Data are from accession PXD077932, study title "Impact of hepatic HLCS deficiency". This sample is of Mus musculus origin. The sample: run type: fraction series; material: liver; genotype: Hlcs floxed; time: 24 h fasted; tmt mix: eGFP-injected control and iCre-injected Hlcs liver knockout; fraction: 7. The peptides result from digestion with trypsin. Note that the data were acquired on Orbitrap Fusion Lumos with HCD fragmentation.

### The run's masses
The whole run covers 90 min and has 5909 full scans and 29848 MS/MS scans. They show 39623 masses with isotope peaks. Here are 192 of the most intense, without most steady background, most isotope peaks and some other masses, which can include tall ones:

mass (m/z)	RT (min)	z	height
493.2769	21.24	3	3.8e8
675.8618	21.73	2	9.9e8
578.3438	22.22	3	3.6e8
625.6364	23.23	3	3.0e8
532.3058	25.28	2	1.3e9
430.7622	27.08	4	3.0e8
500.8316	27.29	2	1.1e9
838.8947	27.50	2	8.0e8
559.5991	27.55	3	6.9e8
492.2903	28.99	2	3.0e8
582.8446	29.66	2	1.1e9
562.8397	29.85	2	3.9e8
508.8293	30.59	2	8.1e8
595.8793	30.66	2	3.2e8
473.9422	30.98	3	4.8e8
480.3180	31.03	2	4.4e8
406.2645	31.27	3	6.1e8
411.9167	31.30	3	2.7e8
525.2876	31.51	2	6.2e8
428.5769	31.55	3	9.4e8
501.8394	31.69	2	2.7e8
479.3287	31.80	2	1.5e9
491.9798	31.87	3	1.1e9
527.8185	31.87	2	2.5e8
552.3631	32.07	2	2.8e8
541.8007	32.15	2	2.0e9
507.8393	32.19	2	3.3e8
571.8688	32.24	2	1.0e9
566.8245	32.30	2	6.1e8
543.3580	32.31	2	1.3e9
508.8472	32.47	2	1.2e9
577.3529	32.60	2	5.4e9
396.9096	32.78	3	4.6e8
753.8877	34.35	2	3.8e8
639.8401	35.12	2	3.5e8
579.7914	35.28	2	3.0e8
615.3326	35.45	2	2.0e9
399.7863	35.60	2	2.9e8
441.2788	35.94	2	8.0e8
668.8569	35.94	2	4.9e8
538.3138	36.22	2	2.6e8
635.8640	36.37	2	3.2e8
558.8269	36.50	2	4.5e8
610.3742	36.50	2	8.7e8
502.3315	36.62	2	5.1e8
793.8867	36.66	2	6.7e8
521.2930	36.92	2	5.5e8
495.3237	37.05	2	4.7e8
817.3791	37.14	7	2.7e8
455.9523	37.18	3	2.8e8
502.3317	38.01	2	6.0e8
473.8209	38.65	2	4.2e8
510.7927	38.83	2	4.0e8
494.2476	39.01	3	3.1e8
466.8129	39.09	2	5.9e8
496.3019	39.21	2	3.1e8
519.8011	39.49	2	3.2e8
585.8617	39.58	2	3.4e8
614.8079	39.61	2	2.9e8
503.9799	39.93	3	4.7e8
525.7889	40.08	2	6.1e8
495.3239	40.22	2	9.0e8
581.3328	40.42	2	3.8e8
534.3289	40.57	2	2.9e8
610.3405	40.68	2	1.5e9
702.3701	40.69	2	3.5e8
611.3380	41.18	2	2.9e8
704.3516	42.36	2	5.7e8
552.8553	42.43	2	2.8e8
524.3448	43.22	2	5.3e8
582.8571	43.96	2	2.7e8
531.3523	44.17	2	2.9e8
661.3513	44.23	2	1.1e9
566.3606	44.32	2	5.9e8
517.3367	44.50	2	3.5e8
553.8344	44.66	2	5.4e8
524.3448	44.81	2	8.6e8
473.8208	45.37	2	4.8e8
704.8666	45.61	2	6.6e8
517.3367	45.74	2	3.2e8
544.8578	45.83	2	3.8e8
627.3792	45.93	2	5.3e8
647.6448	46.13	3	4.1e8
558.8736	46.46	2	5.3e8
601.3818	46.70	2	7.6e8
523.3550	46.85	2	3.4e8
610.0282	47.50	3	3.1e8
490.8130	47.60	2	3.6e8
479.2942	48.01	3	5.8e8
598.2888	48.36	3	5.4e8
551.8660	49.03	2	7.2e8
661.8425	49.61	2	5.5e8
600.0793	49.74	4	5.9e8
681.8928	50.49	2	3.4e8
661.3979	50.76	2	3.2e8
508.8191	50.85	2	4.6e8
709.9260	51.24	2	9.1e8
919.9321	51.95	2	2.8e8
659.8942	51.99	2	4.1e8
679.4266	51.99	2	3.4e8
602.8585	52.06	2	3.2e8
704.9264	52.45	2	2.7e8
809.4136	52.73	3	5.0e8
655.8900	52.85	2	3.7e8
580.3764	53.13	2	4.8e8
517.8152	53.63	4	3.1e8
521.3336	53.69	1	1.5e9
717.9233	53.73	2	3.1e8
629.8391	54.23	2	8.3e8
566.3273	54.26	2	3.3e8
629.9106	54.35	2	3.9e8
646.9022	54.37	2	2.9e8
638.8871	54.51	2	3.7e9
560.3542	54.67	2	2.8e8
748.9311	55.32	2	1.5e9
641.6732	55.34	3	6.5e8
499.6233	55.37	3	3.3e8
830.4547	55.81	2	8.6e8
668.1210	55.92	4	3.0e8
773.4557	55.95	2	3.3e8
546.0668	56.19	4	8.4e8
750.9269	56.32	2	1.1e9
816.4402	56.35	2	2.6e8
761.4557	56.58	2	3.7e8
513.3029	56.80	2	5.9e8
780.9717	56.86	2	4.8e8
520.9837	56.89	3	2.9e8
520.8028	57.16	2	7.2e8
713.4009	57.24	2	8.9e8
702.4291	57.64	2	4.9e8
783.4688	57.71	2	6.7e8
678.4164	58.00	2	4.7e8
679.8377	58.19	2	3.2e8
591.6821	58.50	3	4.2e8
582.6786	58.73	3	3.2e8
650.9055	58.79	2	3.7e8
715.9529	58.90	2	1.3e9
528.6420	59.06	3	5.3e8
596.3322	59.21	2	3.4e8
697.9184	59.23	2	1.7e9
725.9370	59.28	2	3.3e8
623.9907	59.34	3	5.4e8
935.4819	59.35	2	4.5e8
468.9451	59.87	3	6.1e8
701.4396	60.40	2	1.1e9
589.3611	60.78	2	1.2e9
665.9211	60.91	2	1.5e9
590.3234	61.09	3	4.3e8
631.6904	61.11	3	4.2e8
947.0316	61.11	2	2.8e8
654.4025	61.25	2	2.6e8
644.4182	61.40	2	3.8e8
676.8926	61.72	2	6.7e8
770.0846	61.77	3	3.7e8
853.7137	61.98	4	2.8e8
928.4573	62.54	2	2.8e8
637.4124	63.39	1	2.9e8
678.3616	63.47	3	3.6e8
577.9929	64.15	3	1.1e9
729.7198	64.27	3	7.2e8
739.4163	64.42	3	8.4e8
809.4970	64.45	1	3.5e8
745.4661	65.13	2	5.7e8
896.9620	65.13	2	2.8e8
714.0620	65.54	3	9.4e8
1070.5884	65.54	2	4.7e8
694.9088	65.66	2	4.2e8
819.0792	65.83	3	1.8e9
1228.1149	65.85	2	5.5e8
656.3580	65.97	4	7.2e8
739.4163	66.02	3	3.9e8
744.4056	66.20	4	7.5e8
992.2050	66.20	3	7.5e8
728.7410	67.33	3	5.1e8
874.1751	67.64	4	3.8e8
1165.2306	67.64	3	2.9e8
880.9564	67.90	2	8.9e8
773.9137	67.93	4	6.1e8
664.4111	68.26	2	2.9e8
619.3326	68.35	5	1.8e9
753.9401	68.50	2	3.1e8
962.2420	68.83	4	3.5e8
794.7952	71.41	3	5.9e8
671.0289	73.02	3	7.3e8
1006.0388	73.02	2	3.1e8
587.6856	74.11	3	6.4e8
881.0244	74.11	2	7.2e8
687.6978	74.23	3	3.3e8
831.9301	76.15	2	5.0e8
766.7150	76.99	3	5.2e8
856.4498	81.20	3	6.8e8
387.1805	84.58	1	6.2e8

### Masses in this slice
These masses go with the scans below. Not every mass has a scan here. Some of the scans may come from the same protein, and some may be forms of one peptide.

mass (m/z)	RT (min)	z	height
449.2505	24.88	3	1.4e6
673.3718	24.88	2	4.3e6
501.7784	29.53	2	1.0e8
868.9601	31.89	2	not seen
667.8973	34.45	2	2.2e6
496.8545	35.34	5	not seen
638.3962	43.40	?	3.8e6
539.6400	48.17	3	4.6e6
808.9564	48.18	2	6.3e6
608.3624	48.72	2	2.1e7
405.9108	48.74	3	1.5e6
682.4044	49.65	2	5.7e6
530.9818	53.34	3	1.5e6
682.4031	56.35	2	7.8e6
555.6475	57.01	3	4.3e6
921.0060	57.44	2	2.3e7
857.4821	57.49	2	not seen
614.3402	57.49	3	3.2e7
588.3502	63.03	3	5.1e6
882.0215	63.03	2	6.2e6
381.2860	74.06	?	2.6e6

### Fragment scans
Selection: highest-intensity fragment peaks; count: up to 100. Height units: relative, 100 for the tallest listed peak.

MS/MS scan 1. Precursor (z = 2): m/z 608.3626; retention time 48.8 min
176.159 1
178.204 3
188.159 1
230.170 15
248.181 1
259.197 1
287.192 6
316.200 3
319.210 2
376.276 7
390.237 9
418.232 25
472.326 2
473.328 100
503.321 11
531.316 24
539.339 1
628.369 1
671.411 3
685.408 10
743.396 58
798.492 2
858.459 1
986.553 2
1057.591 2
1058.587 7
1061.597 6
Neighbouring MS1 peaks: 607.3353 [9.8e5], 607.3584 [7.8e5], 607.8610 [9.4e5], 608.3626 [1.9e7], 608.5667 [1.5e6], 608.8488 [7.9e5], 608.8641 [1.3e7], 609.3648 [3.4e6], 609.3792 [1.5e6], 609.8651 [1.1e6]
Top hit: (tmt)-GMLPDPK(tmt) [0.99]
Ion assignments: 376.276 = y1, 473.328 = y2, 685.408 = y4, 798.492 = y5, 287.192 = b1, 418.232 = b2, 531.316 = b3, 628.369 = b4, 743.396 = b5, 259.197 = a1, 390.237 = a2, 503.321 = a3, 230.170 = intact tag

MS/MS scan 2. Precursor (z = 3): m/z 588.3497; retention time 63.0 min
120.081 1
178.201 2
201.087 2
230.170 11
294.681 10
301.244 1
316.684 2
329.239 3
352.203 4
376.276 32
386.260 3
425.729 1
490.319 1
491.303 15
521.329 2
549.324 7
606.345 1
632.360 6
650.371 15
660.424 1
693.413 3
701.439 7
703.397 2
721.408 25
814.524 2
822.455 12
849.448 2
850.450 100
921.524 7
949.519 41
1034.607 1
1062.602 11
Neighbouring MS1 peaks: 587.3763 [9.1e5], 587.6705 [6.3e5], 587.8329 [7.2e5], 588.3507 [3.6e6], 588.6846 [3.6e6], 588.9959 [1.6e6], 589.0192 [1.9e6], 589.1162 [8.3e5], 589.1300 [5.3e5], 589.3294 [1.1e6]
Top hit: (tmt)-VGYTAEVLLPDK(tmt) [0.99]
Ion assignments: 376.276 = y1, 491.303 = y2, 294.681 = y3^2+, 701.439 = y4, 814.524 = y5, 329.239 = b1, 386.260 = b2, 549.324 = b3, 650.371 = b4, 721.408 = b5, 850.450 = b6, 949.519 = b7, 1062.602 = b8, 632.360 = b4-H2O, 703.397 = b5-H2O, 301.244 = a1, 521.329 = a3, 693.413 = a5, 822.455 = a6, 921.524 = a7, 1034.607 = a8, 201.087 = AE internal, 230.170 = intact tag

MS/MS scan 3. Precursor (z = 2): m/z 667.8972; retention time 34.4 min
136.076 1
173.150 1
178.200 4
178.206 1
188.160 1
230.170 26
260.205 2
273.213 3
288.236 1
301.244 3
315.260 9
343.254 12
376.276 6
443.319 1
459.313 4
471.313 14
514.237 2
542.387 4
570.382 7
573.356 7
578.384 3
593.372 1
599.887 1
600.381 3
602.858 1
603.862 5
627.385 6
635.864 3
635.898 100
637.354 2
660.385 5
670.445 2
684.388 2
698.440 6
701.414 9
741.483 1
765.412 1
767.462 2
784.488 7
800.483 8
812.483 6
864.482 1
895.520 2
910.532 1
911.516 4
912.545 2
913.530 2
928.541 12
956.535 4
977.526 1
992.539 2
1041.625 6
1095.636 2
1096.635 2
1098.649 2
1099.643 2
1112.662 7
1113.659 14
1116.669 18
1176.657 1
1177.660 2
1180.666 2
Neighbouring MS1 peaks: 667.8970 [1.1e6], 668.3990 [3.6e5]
Top hit: (tmt)-IQVQNM(ox)K(tmt) [0.99]
Ion assignments: 376.276 = y1, 637.354 = y3, 765.412 = y4, 864.482 = y5, 992.539 = y6, 343.254 = b1, 471.313 = b2, 570.382 = b3, 698.440 = b4, 812.483 = b5, 459.313 = y2-CH4SO, 573.356 = y3-CH4SO, 701.414 = y4-CH4SO, 800.483 = y5-CH4SO, 928.541 = y6-CH4SO, 895.520 = b6-CH4SO, 315.260 = a1, 443.319 = a2, 542.387 = a3, 670.445 = a4, 784.488 = a5, 635.898 = parent-CH4SO^2+, 230.170 = intact tag

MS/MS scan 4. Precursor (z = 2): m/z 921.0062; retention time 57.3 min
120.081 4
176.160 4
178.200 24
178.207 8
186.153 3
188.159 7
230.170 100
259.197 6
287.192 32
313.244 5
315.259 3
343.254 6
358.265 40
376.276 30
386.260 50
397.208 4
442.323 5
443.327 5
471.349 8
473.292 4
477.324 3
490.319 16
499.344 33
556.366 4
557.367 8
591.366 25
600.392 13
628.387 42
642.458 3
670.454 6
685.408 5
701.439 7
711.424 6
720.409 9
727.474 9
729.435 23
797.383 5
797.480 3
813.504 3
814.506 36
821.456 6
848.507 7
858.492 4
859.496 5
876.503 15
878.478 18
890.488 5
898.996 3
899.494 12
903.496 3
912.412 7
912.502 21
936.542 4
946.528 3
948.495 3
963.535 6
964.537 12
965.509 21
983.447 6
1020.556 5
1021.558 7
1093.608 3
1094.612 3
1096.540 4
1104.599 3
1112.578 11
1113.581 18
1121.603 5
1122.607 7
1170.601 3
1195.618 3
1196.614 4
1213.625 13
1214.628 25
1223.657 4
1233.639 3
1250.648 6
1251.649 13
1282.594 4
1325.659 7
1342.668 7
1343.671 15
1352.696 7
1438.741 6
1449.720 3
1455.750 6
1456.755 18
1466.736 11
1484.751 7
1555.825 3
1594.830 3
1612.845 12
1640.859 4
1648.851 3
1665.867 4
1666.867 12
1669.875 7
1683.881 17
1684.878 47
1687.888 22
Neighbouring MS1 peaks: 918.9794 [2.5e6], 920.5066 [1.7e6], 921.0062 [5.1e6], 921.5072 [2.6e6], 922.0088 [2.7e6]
Top hit: (tmt)-GVLETFSGTETNK(tmt) [0.99]
Ion assignments: 376.276 = y1, 490.319 = y2, 591.366 = y3, 720.409 = y4, 821.456 = y5, 878.478 = y6, 965.509 = y7, 1112.578 = y8, 1213.625 = y9, 1342.668 = y10, 1455.750 = y11, 287.192 = b1, 386.260 = b2, 499.344 = b3, 628.387 = b4, 729.435 = b5, 876.503 = b6, 963.535 = b7, 1020.556 = b8, 1121.603 = b9, 1250.648 = b10, 473.292 = y2-NH3, 1195.618 = y9-H2O, 711.424 = b5-H2O, 858.492 = b6-H2O, 259.197 = a1, 358.265 = a2, 471.349 = a3, 600.392 = a4, 701.439 = a5, 848.507 = a6, 1093.608 = a9, 120.081 = immonium F, 230.170 = intact tag, 1094.612 = a9 isotope, 1196.614 = y9-H2O isotope

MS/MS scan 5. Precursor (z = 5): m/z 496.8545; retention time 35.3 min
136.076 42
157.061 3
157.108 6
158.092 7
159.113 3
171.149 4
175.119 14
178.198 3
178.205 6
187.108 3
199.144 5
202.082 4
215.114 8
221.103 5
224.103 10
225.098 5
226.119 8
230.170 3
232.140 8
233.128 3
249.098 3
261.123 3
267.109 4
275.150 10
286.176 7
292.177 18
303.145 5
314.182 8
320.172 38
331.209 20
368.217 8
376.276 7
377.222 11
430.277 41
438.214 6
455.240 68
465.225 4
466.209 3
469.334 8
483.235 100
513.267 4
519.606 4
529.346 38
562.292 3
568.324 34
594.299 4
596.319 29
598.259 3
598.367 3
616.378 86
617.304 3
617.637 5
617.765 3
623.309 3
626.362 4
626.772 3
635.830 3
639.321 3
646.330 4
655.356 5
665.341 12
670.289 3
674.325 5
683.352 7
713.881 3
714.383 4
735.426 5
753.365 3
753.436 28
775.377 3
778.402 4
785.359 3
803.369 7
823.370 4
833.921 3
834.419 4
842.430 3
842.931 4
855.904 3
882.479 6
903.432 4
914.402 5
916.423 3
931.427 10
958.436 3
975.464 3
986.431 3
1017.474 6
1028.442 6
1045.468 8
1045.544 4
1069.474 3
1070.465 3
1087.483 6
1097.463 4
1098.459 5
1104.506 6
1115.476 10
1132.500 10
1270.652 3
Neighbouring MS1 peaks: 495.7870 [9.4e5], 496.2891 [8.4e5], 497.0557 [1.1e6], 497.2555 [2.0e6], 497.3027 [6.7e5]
Top hit: RYYLSNQERPQYEHSVVVGR [0.99]
Ion assignments: 175.119 = y1, 232.140 = y2, 331.209 = y3, 430.277 = y4, 529.346 = y5, 616.378 = y6, 753.436 = y7, 377.222 = y7^2+, 882.479 = y8, 1045.544 = y9, 1270.652 = y11, 635.830 = y11^2+, 713.881 = y12^2+, 778.402 = y13^2+, 842.430 = y14^2+, 320.172 = b2, 483.235 = b3, 596.319 = b4, 683.352 = b5, 157.108 = y1-H2O, 158.092 = y1-NH3, 215.114 = y2-NH3, 314.182 = y3-NH3, 598.367 = y6-H2O, 735.426 = y7-H2O, 368.217 = y7-H2O^2+, 833.921 = y14-NH3^2+, 303.145 = b2-NH3, 465.225 = b3-H2O, 466.209 = b3-NH3, 665.341 = b5-H2O, 855.904 = b13-NH3^2+, 1017.474 = b16-NH3^2+, 292.177 = a2, 455.240 = a3, 568.324 = a4, 655.356 = a5, 159.113 = SV-CO internal, 171.149 = VV-CO internal, 187.108 = SV internal, 199.144 = VV internal, 202.082 = SN internal, 225.098 = HS internal, 226.119 = PQ internal, 249.098 = EH-H2O internal, 267.109 = EH internal, 286.176 = SVV internal, 136.076 = immonium Y, 714.383 = y12^2+ isotope, 834.419 = y14-NH3^2+ isotope, 842.931 = y14^2+ isotope

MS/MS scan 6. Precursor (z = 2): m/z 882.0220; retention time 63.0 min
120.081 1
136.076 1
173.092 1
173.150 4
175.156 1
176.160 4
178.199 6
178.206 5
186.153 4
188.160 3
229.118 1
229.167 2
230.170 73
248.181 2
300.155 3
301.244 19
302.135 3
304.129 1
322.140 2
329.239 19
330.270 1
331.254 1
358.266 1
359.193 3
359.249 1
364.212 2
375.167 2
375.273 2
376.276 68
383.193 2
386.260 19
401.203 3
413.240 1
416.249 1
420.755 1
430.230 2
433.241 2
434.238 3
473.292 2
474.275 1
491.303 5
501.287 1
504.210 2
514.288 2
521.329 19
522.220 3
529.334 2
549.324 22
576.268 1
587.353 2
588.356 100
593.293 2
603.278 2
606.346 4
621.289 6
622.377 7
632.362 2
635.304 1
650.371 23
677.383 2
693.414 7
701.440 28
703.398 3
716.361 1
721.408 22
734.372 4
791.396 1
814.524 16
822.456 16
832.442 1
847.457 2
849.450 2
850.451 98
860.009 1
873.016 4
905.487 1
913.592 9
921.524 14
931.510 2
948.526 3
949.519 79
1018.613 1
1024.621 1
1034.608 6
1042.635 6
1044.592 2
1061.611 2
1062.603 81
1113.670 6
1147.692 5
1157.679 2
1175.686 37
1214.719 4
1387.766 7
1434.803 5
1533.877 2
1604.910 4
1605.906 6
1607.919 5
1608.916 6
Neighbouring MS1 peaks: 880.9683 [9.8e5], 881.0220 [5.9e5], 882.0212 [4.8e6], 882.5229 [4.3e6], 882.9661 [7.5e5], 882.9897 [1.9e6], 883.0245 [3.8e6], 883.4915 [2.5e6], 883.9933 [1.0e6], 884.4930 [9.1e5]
The same neutral mass as scan 2, in a different charge state and at about the same time. The peaks in common include scan 2's b5, b6, b7, b8, y1, y2, y4 and y5.
Top hit: (tmt)-VGYTAEVLLPDK(tmt) [0.99]
Ion assignments: 376.276 = y1, 491.303 = y2, 588.356 = y3, 701.440 = y4, 814.524 = y5, 913.592 = y6, 1042.635 = y7, 1113.670 = y8, 1214.719 = y9, 1434.803 = y11, 329.239 = b1, 386.260 = b2, 549.324 = b3, 650.371 = b4, 721.408 = b5, 850.451 = b6, 949.519 = b7, 1062.603 = b8, 1175.686 = b9, 1387.766 = b11, 359.249 = y1-NH3, 473.292 = y2-H2O, 474.275 = y2-NH3, 1024.621 = y7-H2O, 632.362 = b4-H2O, 703.398 = b5-H2O, 832.442 = b6-H2O, 931.510 = b7-H2O, 1044.592 = b8-H2O, 1157.679 = b9-H2O, 301.244 = a1, 358.266 = a2, 521.329 = a3, 622.377 = a4, 693.414 = a5, 822.456 = a6, 921.524 = a7, 1034.608 = a8, 1147.692 = a9, 873.016 = parent-H2O^2+, 173.092 = TA internal, 229.118 = EV internal, 300.155 = AEV internal, 302.135 = TAE internal, 304.129 = GYT-H2O internal, 322.140 = GYT internal, 401.203 = TAEV internal, 413.240 = AEVL internal, 136.076 = immonium Y, 230.170 = intact tag

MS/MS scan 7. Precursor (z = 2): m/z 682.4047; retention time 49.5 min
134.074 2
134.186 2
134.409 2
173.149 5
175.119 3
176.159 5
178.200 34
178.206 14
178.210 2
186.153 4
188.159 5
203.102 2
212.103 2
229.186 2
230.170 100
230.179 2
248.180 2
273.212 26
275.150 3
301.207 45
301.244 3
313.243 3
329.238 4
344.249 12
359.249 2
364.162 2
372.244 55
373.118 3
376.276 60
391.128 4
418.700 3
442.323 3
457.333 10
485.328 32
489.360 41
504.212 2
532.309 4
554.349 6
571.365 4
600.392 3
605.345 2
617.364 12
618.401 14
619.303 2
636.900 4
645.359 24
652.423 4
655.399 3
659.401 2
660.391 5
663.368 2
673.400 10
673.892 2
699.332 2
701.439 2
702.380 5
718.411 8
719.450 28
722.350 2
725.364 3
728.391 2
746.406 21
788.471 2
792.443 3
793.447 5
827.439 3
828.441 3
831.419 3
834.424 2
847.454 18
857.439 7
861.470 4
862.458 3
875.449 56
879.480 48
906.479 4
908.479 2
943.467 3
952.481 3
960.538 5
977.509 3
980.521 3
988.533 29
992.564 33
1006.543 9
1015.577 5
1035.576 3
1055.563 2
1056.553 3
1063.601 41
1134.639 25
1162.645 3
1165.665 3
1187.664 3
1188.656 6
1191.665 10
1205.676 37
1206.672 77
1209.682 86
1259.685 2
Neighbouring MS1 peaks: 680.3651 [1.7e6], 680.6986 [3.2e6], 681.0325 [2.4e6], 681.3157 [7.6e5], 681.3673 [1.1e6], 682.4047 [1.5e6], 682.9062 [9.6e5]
Top hit: (tmt)-AALC(cam)TELK(tmt) [0.99]
Ion assignments: 376.276 = y1, 489.360 = y2, 618.401 = y3, 719.450 = y4, 879.480 = y5, 992.564 = y6, 1063.601 = y7, 532.309 = y7^2+, 301.207 = b1, 372.244 = b2, 485.328 = b3, 645.359 = b4, 746.406 = b5, 875.449 = b6, 988.533 = b7, 359.249 = y1-NH3, 600.392 = y3-H2O, 701.439 = y4-H2O, 861.470 = y5-H2O, 862.458 = y5-NH3, 728.391 = b5-H2O, 857.439 = b6-H2O, 273.212 = a1, 344.249 = a2, 457.333 = a3, 617.364 = a4, 718.411 = a5, 847.454 = a6, 960.538 = a7, 673.400 = parent-H2O^2+, 673.892 = parent-NH3^2+, 373.118 = C(cam)TE-H2O internal, 391.128 = C(cam)TE internal, 504.212 = LC(cam)TE internal, 230.170 = intact tag

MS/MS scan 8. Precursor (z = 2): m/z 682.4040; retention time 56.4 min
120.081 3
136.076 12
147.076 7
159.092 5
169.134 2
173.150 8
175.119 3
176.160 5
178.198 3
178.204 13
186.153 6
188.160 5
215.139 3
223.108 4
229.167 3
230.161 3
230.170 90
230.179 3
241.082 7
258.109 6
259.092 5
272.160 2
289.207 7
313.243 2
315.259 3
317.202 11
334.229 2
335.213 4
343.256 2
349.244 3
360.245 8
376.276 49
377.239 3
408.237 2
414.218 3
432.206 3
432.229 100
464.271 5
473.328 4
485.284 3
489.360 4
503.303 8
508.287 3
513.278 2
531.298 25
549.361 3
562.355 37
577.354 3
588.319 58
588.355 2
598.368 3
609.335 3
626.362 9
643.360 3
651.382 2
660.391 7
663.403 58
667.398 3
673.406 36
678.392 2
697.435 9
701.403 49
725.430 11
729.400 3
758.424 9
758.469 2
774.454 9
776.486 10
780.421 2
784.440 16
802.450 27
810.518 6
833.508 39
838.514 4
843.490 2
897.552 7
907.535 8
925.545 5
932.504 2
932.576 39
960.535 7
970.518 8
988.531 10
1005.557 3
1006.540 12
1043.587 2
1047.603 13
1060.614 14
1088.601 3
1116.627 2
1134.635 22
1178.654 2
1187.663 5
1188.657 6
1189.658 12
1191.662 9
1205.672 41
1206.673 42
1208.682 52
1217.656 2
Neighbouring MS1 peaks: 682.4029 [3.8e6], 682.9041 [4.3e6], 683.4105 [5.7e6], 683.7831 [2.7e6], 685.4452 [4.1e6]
Top hit: (tmt)-SDVGITWK(tmt) [0.99]
Ion assignments: 376.276 = y1, 562.355 = y2, 663.403 = y3, 776.486 = y4, 833.508 = y5, 932.576 = y6, 1047.603 = y7, 317.202 = b1, 432.229 = b2, 531.298 = b3, 588.319 = b4, 701.403 = b5, 802.450 = b6, 988.531 = b7, 758.469 = y4-H2O, 414.218 = b2-H2O, 784.440 = b6-H2O, 970.518 = b7-H2O, 289.207 = a1, 503.303 = a3, 673.406 = a5, 774.454 = a6, 960.535 = a7, 215.139 = IT internal, 272.160 = GIT internal, 159.092 = immonium W, 230.170 = intact tag

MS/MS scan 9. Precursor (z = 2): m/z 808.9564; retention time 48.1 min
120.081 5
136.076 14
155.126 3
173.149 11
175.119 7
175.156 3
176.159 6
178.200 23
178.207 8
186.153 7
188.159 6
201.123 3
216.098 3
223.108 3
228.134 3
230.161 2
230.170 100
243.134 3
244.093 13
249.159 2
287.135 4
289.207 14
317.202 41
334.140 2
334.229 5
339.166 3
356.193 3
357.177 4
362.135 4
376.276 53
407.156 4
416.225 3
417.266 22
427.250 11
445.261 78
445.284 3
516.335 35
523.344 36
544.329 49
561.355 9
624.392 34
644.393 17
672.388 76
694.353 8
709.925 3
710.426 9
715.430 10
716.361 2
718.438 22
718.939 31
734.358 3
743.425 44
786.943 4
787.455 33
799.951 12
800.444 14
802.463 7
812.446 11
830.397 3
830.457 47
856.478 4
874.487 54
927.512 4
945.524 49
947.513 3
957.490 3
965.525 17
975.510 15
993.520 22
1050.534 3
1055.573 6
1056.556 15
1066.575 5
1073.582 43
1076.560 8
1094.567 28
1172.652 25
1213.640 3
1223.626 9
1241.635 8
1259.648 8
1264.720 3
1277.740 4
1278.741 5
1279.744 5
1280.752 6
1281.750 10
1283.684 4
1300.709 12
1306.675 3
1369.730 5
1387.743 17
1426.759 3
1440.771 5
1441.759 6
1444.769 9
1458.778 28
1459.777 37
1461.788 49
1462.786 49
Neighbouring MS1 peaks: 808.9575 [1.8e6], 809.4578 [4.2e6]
Top hit: (tmt)-SQVQASYTFK(tmt) [0.99]
Ion assignments: 376.276 = y1, 523.344 = y2, 624.392 = y3, 787.455 = y4, 874.487 = y5, 945.524 = y6, 1073.582 = y7, 1172.652 = y8, 1300.709 = y9, 317.202 = b1, 445.261 = b2, 544.329 = b3, 672.388 = b4, 743.425 = b5, 830.457 = b6, 993.520 = b7, 1094.567 = b8, 1241.635 = b9, 856.478 = y5-H2O, 927.512 = y6-H2O, 1055.573 = y7-H2O, 1056.556 = y7-NH3, 1283.684 = y9-NH3, 427.250 = b2-H2O, 812.446 = b6-H2O, 975.510 = b7-H2O, 1076.560 = b8-H2O, 1223.626 = b9-H2O, 289.207 = a1, 417.266 = a2, 516.335 = a3, 644.393 = a4, 715.430 = a5, 802.463 = a6, 965.525 = a7, 1066.575 = a8, 1213.640 = a9, 799.951 = parent-H2O^2+, 800.444 = parent-NH3^2+, 228.134 = QV internal, 287.135 = QAS internal, 356.193 = QVQ internal, 120.081 = immonium F, 136.076 = immonium Y, 230.170 = intact tag

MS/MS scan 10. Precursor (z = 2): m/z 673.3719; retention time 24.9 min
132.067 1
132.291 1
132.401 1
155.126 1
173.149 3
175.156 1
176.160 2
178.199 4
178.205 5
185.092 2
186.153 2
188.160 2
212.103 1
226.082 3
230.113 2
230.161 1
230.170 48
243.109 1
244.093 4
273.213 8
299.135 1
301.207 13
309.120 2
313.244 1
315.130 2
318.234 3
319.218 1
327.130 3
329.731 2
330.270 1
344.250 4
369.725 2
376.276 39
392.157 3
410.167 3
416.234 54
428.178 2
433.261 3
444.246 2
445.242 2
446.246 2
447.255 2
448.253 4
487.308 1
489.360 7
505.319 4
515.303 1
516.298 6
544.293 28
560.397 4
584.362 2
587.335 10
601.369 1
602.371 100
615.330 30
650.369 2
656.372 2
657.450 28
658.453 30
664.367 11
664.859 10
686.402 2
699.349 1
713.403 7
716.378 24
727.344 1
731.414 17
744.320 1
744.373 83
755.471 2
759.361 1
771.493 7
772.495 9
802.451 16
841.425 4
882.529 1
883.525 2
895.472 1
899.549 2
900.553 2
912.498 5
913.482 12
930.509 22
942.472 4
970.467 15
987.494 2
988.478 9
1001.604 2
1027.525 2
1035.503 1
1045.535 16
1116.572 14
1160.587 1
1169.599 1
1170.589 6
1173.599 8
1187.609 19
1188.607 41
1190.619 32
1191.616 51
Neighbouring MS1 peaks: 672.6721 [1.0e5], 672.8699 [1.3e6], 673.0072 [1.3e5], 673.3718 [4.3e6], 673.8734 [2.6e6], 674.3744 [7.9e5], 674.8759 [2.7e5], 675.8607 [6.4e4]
Top hit: (tmt)-ADQAEPEK(tmt) [0.99]
Ion assignments: 376.276 = y1, 505.319 = y2, 602.371 = y3, 731.414 = y4, 802.451 = y5, 930.509 = y6, 1045.535 = y7, 301.207 = b1, 416.234 = b2, 544.293 = b3, 615.330 = b4, 744.373 = b5, 841.425 = b6, 970.467 = b7, 487.308 = y2-H2O, 584.362 = y3-H2O, 713.403 = y4-H2O, 912.498 = y6-H2O, 913.482 = y6-NH3, 1027.525 = y7-H2O, 727.344 = b5-NH3, 273.213 = a1, 516.298 = a3, 587.335 = a4, 716.378 = a5, 942.472 = a7, 664.367 = parent-H2O^2+, 664.859 = parent-NH3^2+, 244.093 = DQ internal, 315.130 = DQA internal, 230.170 = intact tag

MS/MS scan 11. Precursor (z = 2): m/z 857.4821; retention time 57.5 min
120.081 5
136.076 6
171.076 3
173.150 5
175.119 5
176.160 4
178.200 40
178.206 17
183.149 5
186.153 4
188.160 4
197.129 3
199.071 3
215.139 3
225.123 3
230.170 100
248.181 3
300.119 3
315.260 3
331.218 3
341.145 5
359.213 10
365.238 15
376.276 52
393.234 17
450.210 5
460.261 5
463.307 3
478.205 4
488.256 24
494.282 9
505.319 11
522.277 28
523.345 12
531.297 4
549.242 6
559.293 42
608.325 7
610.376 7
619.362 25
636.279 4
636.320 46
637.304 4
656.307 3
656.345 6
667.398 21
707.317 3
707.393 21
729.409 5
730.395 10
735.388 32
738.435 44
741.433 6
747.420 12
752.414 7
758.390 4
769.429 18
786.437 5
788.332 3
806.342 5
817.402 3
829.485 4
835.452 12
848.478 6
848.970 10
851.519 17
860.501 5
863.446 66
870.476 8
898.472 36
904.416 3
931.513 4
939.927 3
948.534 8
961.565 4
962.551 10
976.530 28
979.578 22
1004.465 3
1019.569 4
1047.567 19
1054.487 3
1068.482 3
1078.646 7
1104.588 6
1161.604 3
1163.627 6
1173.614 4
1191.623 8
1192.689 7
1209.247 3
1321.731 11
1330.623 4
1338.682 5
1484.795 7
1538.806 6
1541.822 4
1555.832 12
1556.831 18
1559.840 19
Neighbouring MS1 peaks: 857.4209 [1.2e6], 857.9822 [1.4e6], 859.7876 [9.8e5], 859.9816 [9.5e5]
Top hit: (tmt)-YENVQIAGSFK(tmt) [0.99]
Ion assignments: 376.276 = y1, 523.345 = y2, 610.376 = y3, 667.398 = y4, 738.435 = y5, 851.519 = y6, 979.578 = y7, 1078.646 = y8, 1192.689 = y9, 1321.731 = y10, 393.234 = b1, 522.277 = b2, 636.320 = b3, 735.388 = b4, 863.446 = b5, 976.530 = b6, 1047.567 = b7, 1104.588 = b8, 1191.623 = b9, 1338.682 = b10, 961.565 = y7-H2O, 962.551 = y7-NH3, 1173.614 = b9-H2O, 365.238 = a1, 494.282 = a2, 608.325 = a3, 707.393 = a4, 835.452 = a5, 948.534 = a6, 1019.569 = a7, 1163.627 = a9, 848.478 = parent-H2O^2+, 848.970 = parent-NH3^2+, 120.081 = immonium F, 136.076 = immonium Y, 230.170 = intact tag

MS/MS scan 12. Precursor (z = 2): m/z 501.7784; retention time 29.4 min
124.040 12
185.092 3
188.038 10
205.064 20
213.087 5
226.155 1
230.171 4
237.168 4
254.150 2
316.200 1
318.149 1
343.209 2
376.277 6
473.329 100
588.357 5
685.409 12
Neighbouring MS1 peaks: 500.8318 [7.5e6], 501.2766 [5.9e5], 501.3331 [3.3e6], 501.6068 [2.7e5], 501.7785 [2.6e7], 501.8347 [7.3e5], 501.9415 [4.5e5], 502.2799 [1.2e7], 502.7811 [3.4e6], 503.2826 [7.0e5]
Compared with scan 1, this peptide measures about 213.17 Da lighter. Recurring here: scan 1's y1, y2 and y4. Moved by the same mass: scan 1's b2 to 205.064, b3 to 318.149.
Top hit: GM(ox)LPDPK(tmt) [0.99]
Ion assignments: 376.277 = y1, 473.329 = y2, 588.357 = y3, 685.409 = y4, 343.209 = y4^2+, 205.064 = b2, 318.149 = b3, 254.150 = b3-CH4SO, 185.092 = PD-CO internal, 213.087 = PD internal, 230.171 = intact tag

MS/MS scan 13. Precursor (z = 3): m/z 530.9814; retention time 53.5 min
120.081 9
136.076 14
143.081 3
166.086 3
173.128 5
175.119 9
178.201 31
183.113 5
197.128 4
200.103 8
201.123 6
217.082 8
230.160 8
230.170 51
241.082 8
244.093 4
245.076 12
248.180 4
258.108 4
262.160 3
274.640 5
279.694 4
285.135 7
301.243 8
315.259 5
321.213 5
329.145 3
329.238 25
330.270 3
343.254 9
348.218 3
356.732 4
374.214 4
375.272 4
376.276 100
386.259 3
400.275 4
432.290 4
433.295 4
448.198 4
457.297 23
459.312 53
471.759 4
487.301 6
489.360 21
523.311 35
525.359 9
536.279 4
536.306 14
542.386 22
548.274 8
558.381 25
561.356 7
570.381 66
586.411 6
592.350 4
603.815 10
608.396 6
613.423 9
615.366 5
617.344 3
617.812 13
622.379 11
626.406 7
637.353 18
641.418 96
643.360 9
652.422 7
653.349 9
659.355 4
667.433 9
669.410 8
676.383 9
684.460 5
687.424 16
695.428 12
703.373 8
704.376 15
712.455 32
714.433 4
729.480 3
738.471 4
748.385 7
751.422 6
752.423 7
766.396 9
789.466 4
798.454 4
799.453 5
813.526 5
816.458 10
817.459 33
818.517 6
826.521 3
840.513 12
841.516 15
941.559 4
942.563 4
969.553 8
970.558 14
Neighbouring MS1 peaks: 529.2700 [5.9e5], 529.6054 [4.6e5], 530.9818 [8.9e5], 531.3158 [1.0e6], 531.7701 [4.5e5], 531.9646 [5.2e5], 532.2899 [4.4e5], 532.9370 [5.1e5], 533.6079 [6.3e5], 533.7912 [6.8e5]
Top hit: (tmt)-IGGLAAQEVM(ox)K(tmt) [0.99]
Ion assignments: 376.276 = y1, 523.311 = y2, 262.160 = y2^2+, 622.379 = y3, 751.422 = y4, 343.254 = b1, 400.275 = b2, 457.297 = b3, 570.381 = b4, 641.418 = b5, 712.455 = b6, 840.513 = b7, 969.553 = b8, 459.312 = y2-CH4SO, 230.160 = y2-CH4SO^2+, 558.381 = y3-CH4SO, 687.424 = y4-CH4SO, 315.259 = a1, 542.386 = a4, 613.423 = a5, 684.460 = a6, 941.559 = a8, 329.145 = AQE internal, 230.170 = intact tag, 942.563 = a8 isotope

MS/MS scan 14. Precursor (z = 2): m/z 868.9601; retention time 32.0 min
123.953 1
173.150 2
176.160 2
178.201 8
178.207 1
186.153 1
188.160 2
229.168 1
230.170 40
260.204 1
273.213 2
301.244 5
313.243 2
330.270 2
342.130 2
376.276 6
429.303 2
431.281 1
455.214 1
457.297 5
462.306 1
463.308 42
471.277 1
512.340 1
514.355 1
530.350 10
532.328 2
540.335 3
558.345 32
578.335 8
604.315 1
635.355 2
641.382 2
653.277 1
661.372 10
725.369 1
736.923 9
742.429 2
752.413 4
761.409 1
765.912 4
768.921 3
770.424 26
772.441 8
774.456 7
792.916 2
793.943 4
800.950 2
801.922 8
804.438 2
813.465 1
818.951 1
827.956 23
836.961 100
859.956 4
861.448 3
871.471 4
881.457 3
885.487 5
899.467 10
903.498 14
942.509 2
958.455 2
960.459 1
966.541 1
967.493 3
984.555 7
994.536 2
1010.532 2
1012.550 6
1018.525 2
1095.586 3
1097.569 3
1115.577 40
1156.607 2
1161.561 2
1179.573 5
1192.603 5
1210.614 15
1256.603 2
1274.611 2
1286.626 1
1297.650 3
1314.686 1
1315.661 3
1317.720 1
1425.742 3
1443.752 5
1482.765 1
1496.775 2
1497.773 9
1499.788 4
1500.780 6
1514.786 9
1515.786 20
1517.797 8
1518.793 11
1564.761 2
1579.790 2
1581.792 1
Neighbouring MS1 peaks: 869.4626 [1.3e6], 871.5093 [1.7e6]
Top hit: EAK(tmt)PDELM(ox)DSK(tmt) [0.99]
Ion assignments: 376.276 = y1, 463.308 = y2, 578.335 = y3, 725.369 = y4, 967.493 = y6, 1179.573 = y8, 768.921 = y9^2+, 804.438 = y10^2+, 558.345 = b3, 770.424 = b5, 899.467 = b6, 1012.550 = b7, 1274.611 = b9, 661.372 = y4-CH4SO, 774.456 = y5-CH4SO, 903.498 = y6-CH4SO, 1018.525 = y7-CH4SO, 1115.577 = y8-CH4SO, 1161.561 = y8-H2O, 736.923 = y9-CH4SO^2+, 772.441 = y10-CH4SO^2+, 540.335 = b3-H2O, 752.413 = b5-H2O, 881.457 = b6-H2O, 994.536 = b7-H2O, 1095.586 = b8-CH4SO, 1210.614 = b9-CH4SO, 1256.603 = b9-H2O, 1297.650 = b10-CH4SO, 530.350 = a3, 742.429 = a5, 871.471 = a6, 984.555 = a7, 836.961 = parent-CH4SO^2+, 859.956 = parent-H2O^2+, 342.130 = PDE internal, 455.214 = PDEL internal, 641.382 = AK(tmt)PD internal, 230.170 = intact tag

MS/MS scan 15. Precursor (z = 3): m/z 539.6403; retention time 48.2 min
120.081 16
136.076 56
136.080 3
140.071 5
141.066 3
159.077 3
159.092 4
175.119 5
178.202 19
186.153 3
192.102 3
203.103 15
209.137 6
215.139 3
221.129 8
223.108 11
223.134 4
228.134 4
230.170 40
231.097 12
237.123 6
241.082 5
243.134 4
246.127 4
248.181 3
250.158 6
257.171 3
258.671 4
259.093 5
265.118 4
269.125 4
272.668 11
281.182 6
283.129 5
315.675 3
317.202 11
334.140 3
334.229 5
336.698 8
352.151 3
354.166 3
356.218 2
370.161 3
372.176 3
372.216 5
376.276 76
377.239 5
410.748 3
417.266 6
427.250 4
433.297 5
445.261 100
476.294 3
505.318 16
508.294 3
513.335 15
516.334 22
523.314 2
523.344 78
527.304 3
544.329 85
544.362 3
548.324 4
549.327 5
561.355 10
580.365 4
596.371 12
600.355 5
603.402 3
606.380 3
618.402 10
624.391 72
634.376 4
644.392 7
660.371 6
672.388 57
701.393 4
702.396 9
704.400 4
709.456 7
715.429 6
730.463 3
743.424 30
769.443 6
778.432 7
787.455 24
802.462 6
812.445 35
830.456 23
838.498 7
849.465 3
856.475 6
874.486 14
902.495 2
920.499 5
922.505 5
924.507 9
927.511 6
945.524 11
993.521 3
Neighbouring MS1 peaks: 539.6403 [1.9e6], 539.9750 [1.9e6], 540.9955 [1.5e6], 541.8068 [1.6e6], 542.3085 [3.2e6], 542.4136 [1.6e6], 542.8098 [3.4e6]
Same neutral mass as scan 9, in a different charge state and at about the same time. Shared peaks include that scan's b6, b7, y1, y2, y3, y4, y5 and y6.
Top hit: (tmt)-SQVQASYTFK(tmt) [0.99]
Ion assignments: 376.276 = y1, 523.344 = y2, 624.391 = y3, 787.455 = y4, 874.486 = y5, 945.524 = y6, 317.202 = b1, 445.261 = b2, 544.329 = b3, 672.388 = b4, 743.424 = b5, 830.456 = b6, 993.521 = b7, 606.380 = y3-H2O, 769.443 = y4-H2O, 856.475 = y5-H2O, 927.511 = y6-H2O, 427.250 = b2-H2O, 527.304 = b3-NH3, 812.445 = b6-H2O, 417.266 = a2, 516.334 = a3, 644.392 = a4, 715.429 = a5, 802.462 = a6, 141.066 = AS-H2O internal, 159.077 = AS internal, 228.134 = QV internal, 237.123 = YT-CO internal, 265.118 = YT internal, 334.140 = SYT-H2O internal, 352.151 = SYT internal, 120.081 = immonium F, 136.076 = immonium Y, 230.170 = intact tag

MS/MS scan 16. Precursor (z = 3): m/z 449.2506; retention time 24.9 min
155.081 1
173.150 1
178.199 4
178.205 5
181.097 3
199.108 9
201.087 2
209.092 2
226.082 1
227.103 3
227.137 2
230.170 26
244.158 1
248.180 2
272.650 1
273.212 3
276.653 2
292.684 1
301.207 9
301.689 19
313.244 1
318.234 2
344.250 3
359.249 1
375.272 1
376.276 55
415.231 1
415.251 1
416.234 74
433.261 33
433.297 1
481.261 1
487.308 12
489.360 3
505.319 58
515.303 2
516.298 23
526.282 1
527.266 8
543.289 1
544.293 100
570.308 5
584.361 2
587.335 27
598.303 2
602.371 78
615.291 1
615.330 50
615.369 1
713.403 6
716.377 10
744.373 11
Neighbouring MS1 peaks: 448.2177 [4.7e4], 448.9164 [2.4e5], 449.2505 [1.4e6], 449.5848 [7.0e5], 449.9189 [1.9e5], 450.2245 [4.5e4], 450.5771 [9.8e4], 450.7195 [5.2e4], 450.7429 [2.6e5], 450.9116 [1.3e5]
Same neutral mass as scan 10, at another charge and at about the same time. Shared peaks include that scan's b1, b2, b3, b4, b5, y1, y2 and y3.
Top hit: (tmt)-ADQAEPEK(tmt) [0.99]
Ion assignments: 376.276 = y1, 505.319 = y2, 602.371 = y3, 301.689 = y3^2+, 301.207 = b1, 416.234 = b2, 544.293 = b3, 615.330 = b4, 744.373 = b5, 359.249 = y1-NH3, 487.308 = y2-H2O, 244.158 = y2-H2O^2+, 584.361 = y3-H2O, 292.684 = y3-H2O^2+, 713.403 = y4-H2O, 526.282 = b3-H2O, 527.266 = b3-NH3, 598.303 = b4-NH3, 273.212 = a1, 516.298 = a3, 587.335 = a4, 716.377 = a5, 199.108 = EP-CO internal, 201.087 = AE internal, 209.092 = EP-H2O internal, 227.103 = EP internal, 230.170 = intact tag

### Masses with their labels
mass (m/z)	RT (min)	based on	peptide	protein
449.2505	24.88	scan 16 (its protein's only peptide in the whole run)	(tmt)-ADQAEPEK(tmt)	Slc30a1 (rests on one peptide)
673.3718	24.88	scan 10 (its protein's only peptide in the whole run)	(tmt)-ADQAEPEK(tmt)	Slc30a1 (rests on one peptide)
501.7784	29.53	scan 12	GM(ox)LPDPK(tmt)	Slc25a5 (or a close relative)
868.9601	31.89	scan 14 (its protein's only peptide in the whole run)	EAK(tmt)PDELM(ox)DSK(tmt)	Vapa (rests on one peptide)
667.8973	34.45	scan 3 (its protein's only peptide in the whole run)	(tmt)-IQVQNM(ox)K(tmt)	Abcc2 (rests on one peptide)
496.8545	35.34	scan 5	RYYLSNQERPQYEHSVVVGR	Sec14l4
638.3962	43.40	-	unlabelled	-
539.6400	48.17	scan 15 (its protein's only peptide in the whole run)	(tmt)-SQVQASYTFK(tmt)	Fcgr2 (or a close relative) (rests on one peptide)
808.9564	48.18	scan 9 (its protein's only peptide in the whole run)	(tmt)-SQVQASYTFK(tmt)	Fcgr2 (or a close relative) (rests on one peptide)
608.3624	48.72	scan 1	(tmt)-GMLPDPK(tmt)	Slc25a5 (or a close relative)
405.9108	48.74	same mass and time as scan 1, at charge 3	(tmt)-GMLPDPK(tmt)	Slc25a5 (or a close relative)
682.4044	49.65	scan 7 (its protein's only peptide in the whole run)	(tmt)-AALC(cam)TELK(tmt)	Cryzl2 (rests on one peptide)
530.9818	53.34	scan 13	(tmt)-IGGLAAQEVM(ox)K(tmt)	Uba1
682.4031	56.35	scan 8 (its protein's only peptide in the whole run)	(tmt)-SDVGITWK(tmt)	Inhca (rests on one peptide)
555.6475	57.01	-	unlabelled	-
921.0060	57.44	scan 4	(tmt)-GVLETFSGTETNK(tmt)	Ak3
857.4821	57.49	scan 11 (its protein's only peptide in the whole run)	(tmt)-YENVQIAGSFK(tmt)	Sdsl (rests on one peptide)
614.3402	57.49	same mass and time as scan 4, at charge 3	(tmt)-GVLETFSGTETNK(tmt)	Ak3
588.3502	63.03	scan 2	(tmt)-VGYTAEVLLPDK(tmt)	Sec14l4
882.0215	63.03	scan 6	(tmt)-VGYTAEVLLPDK(tmt)	Sec14l4
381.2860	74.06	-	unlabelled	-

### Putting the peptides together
- Scans 2, 5 and 6: 2 peptides of SEC14-like protein 4 (Sec14l4, Q8R0F9). These scans cover residues 267-286 and 377-388 of its 403 residues.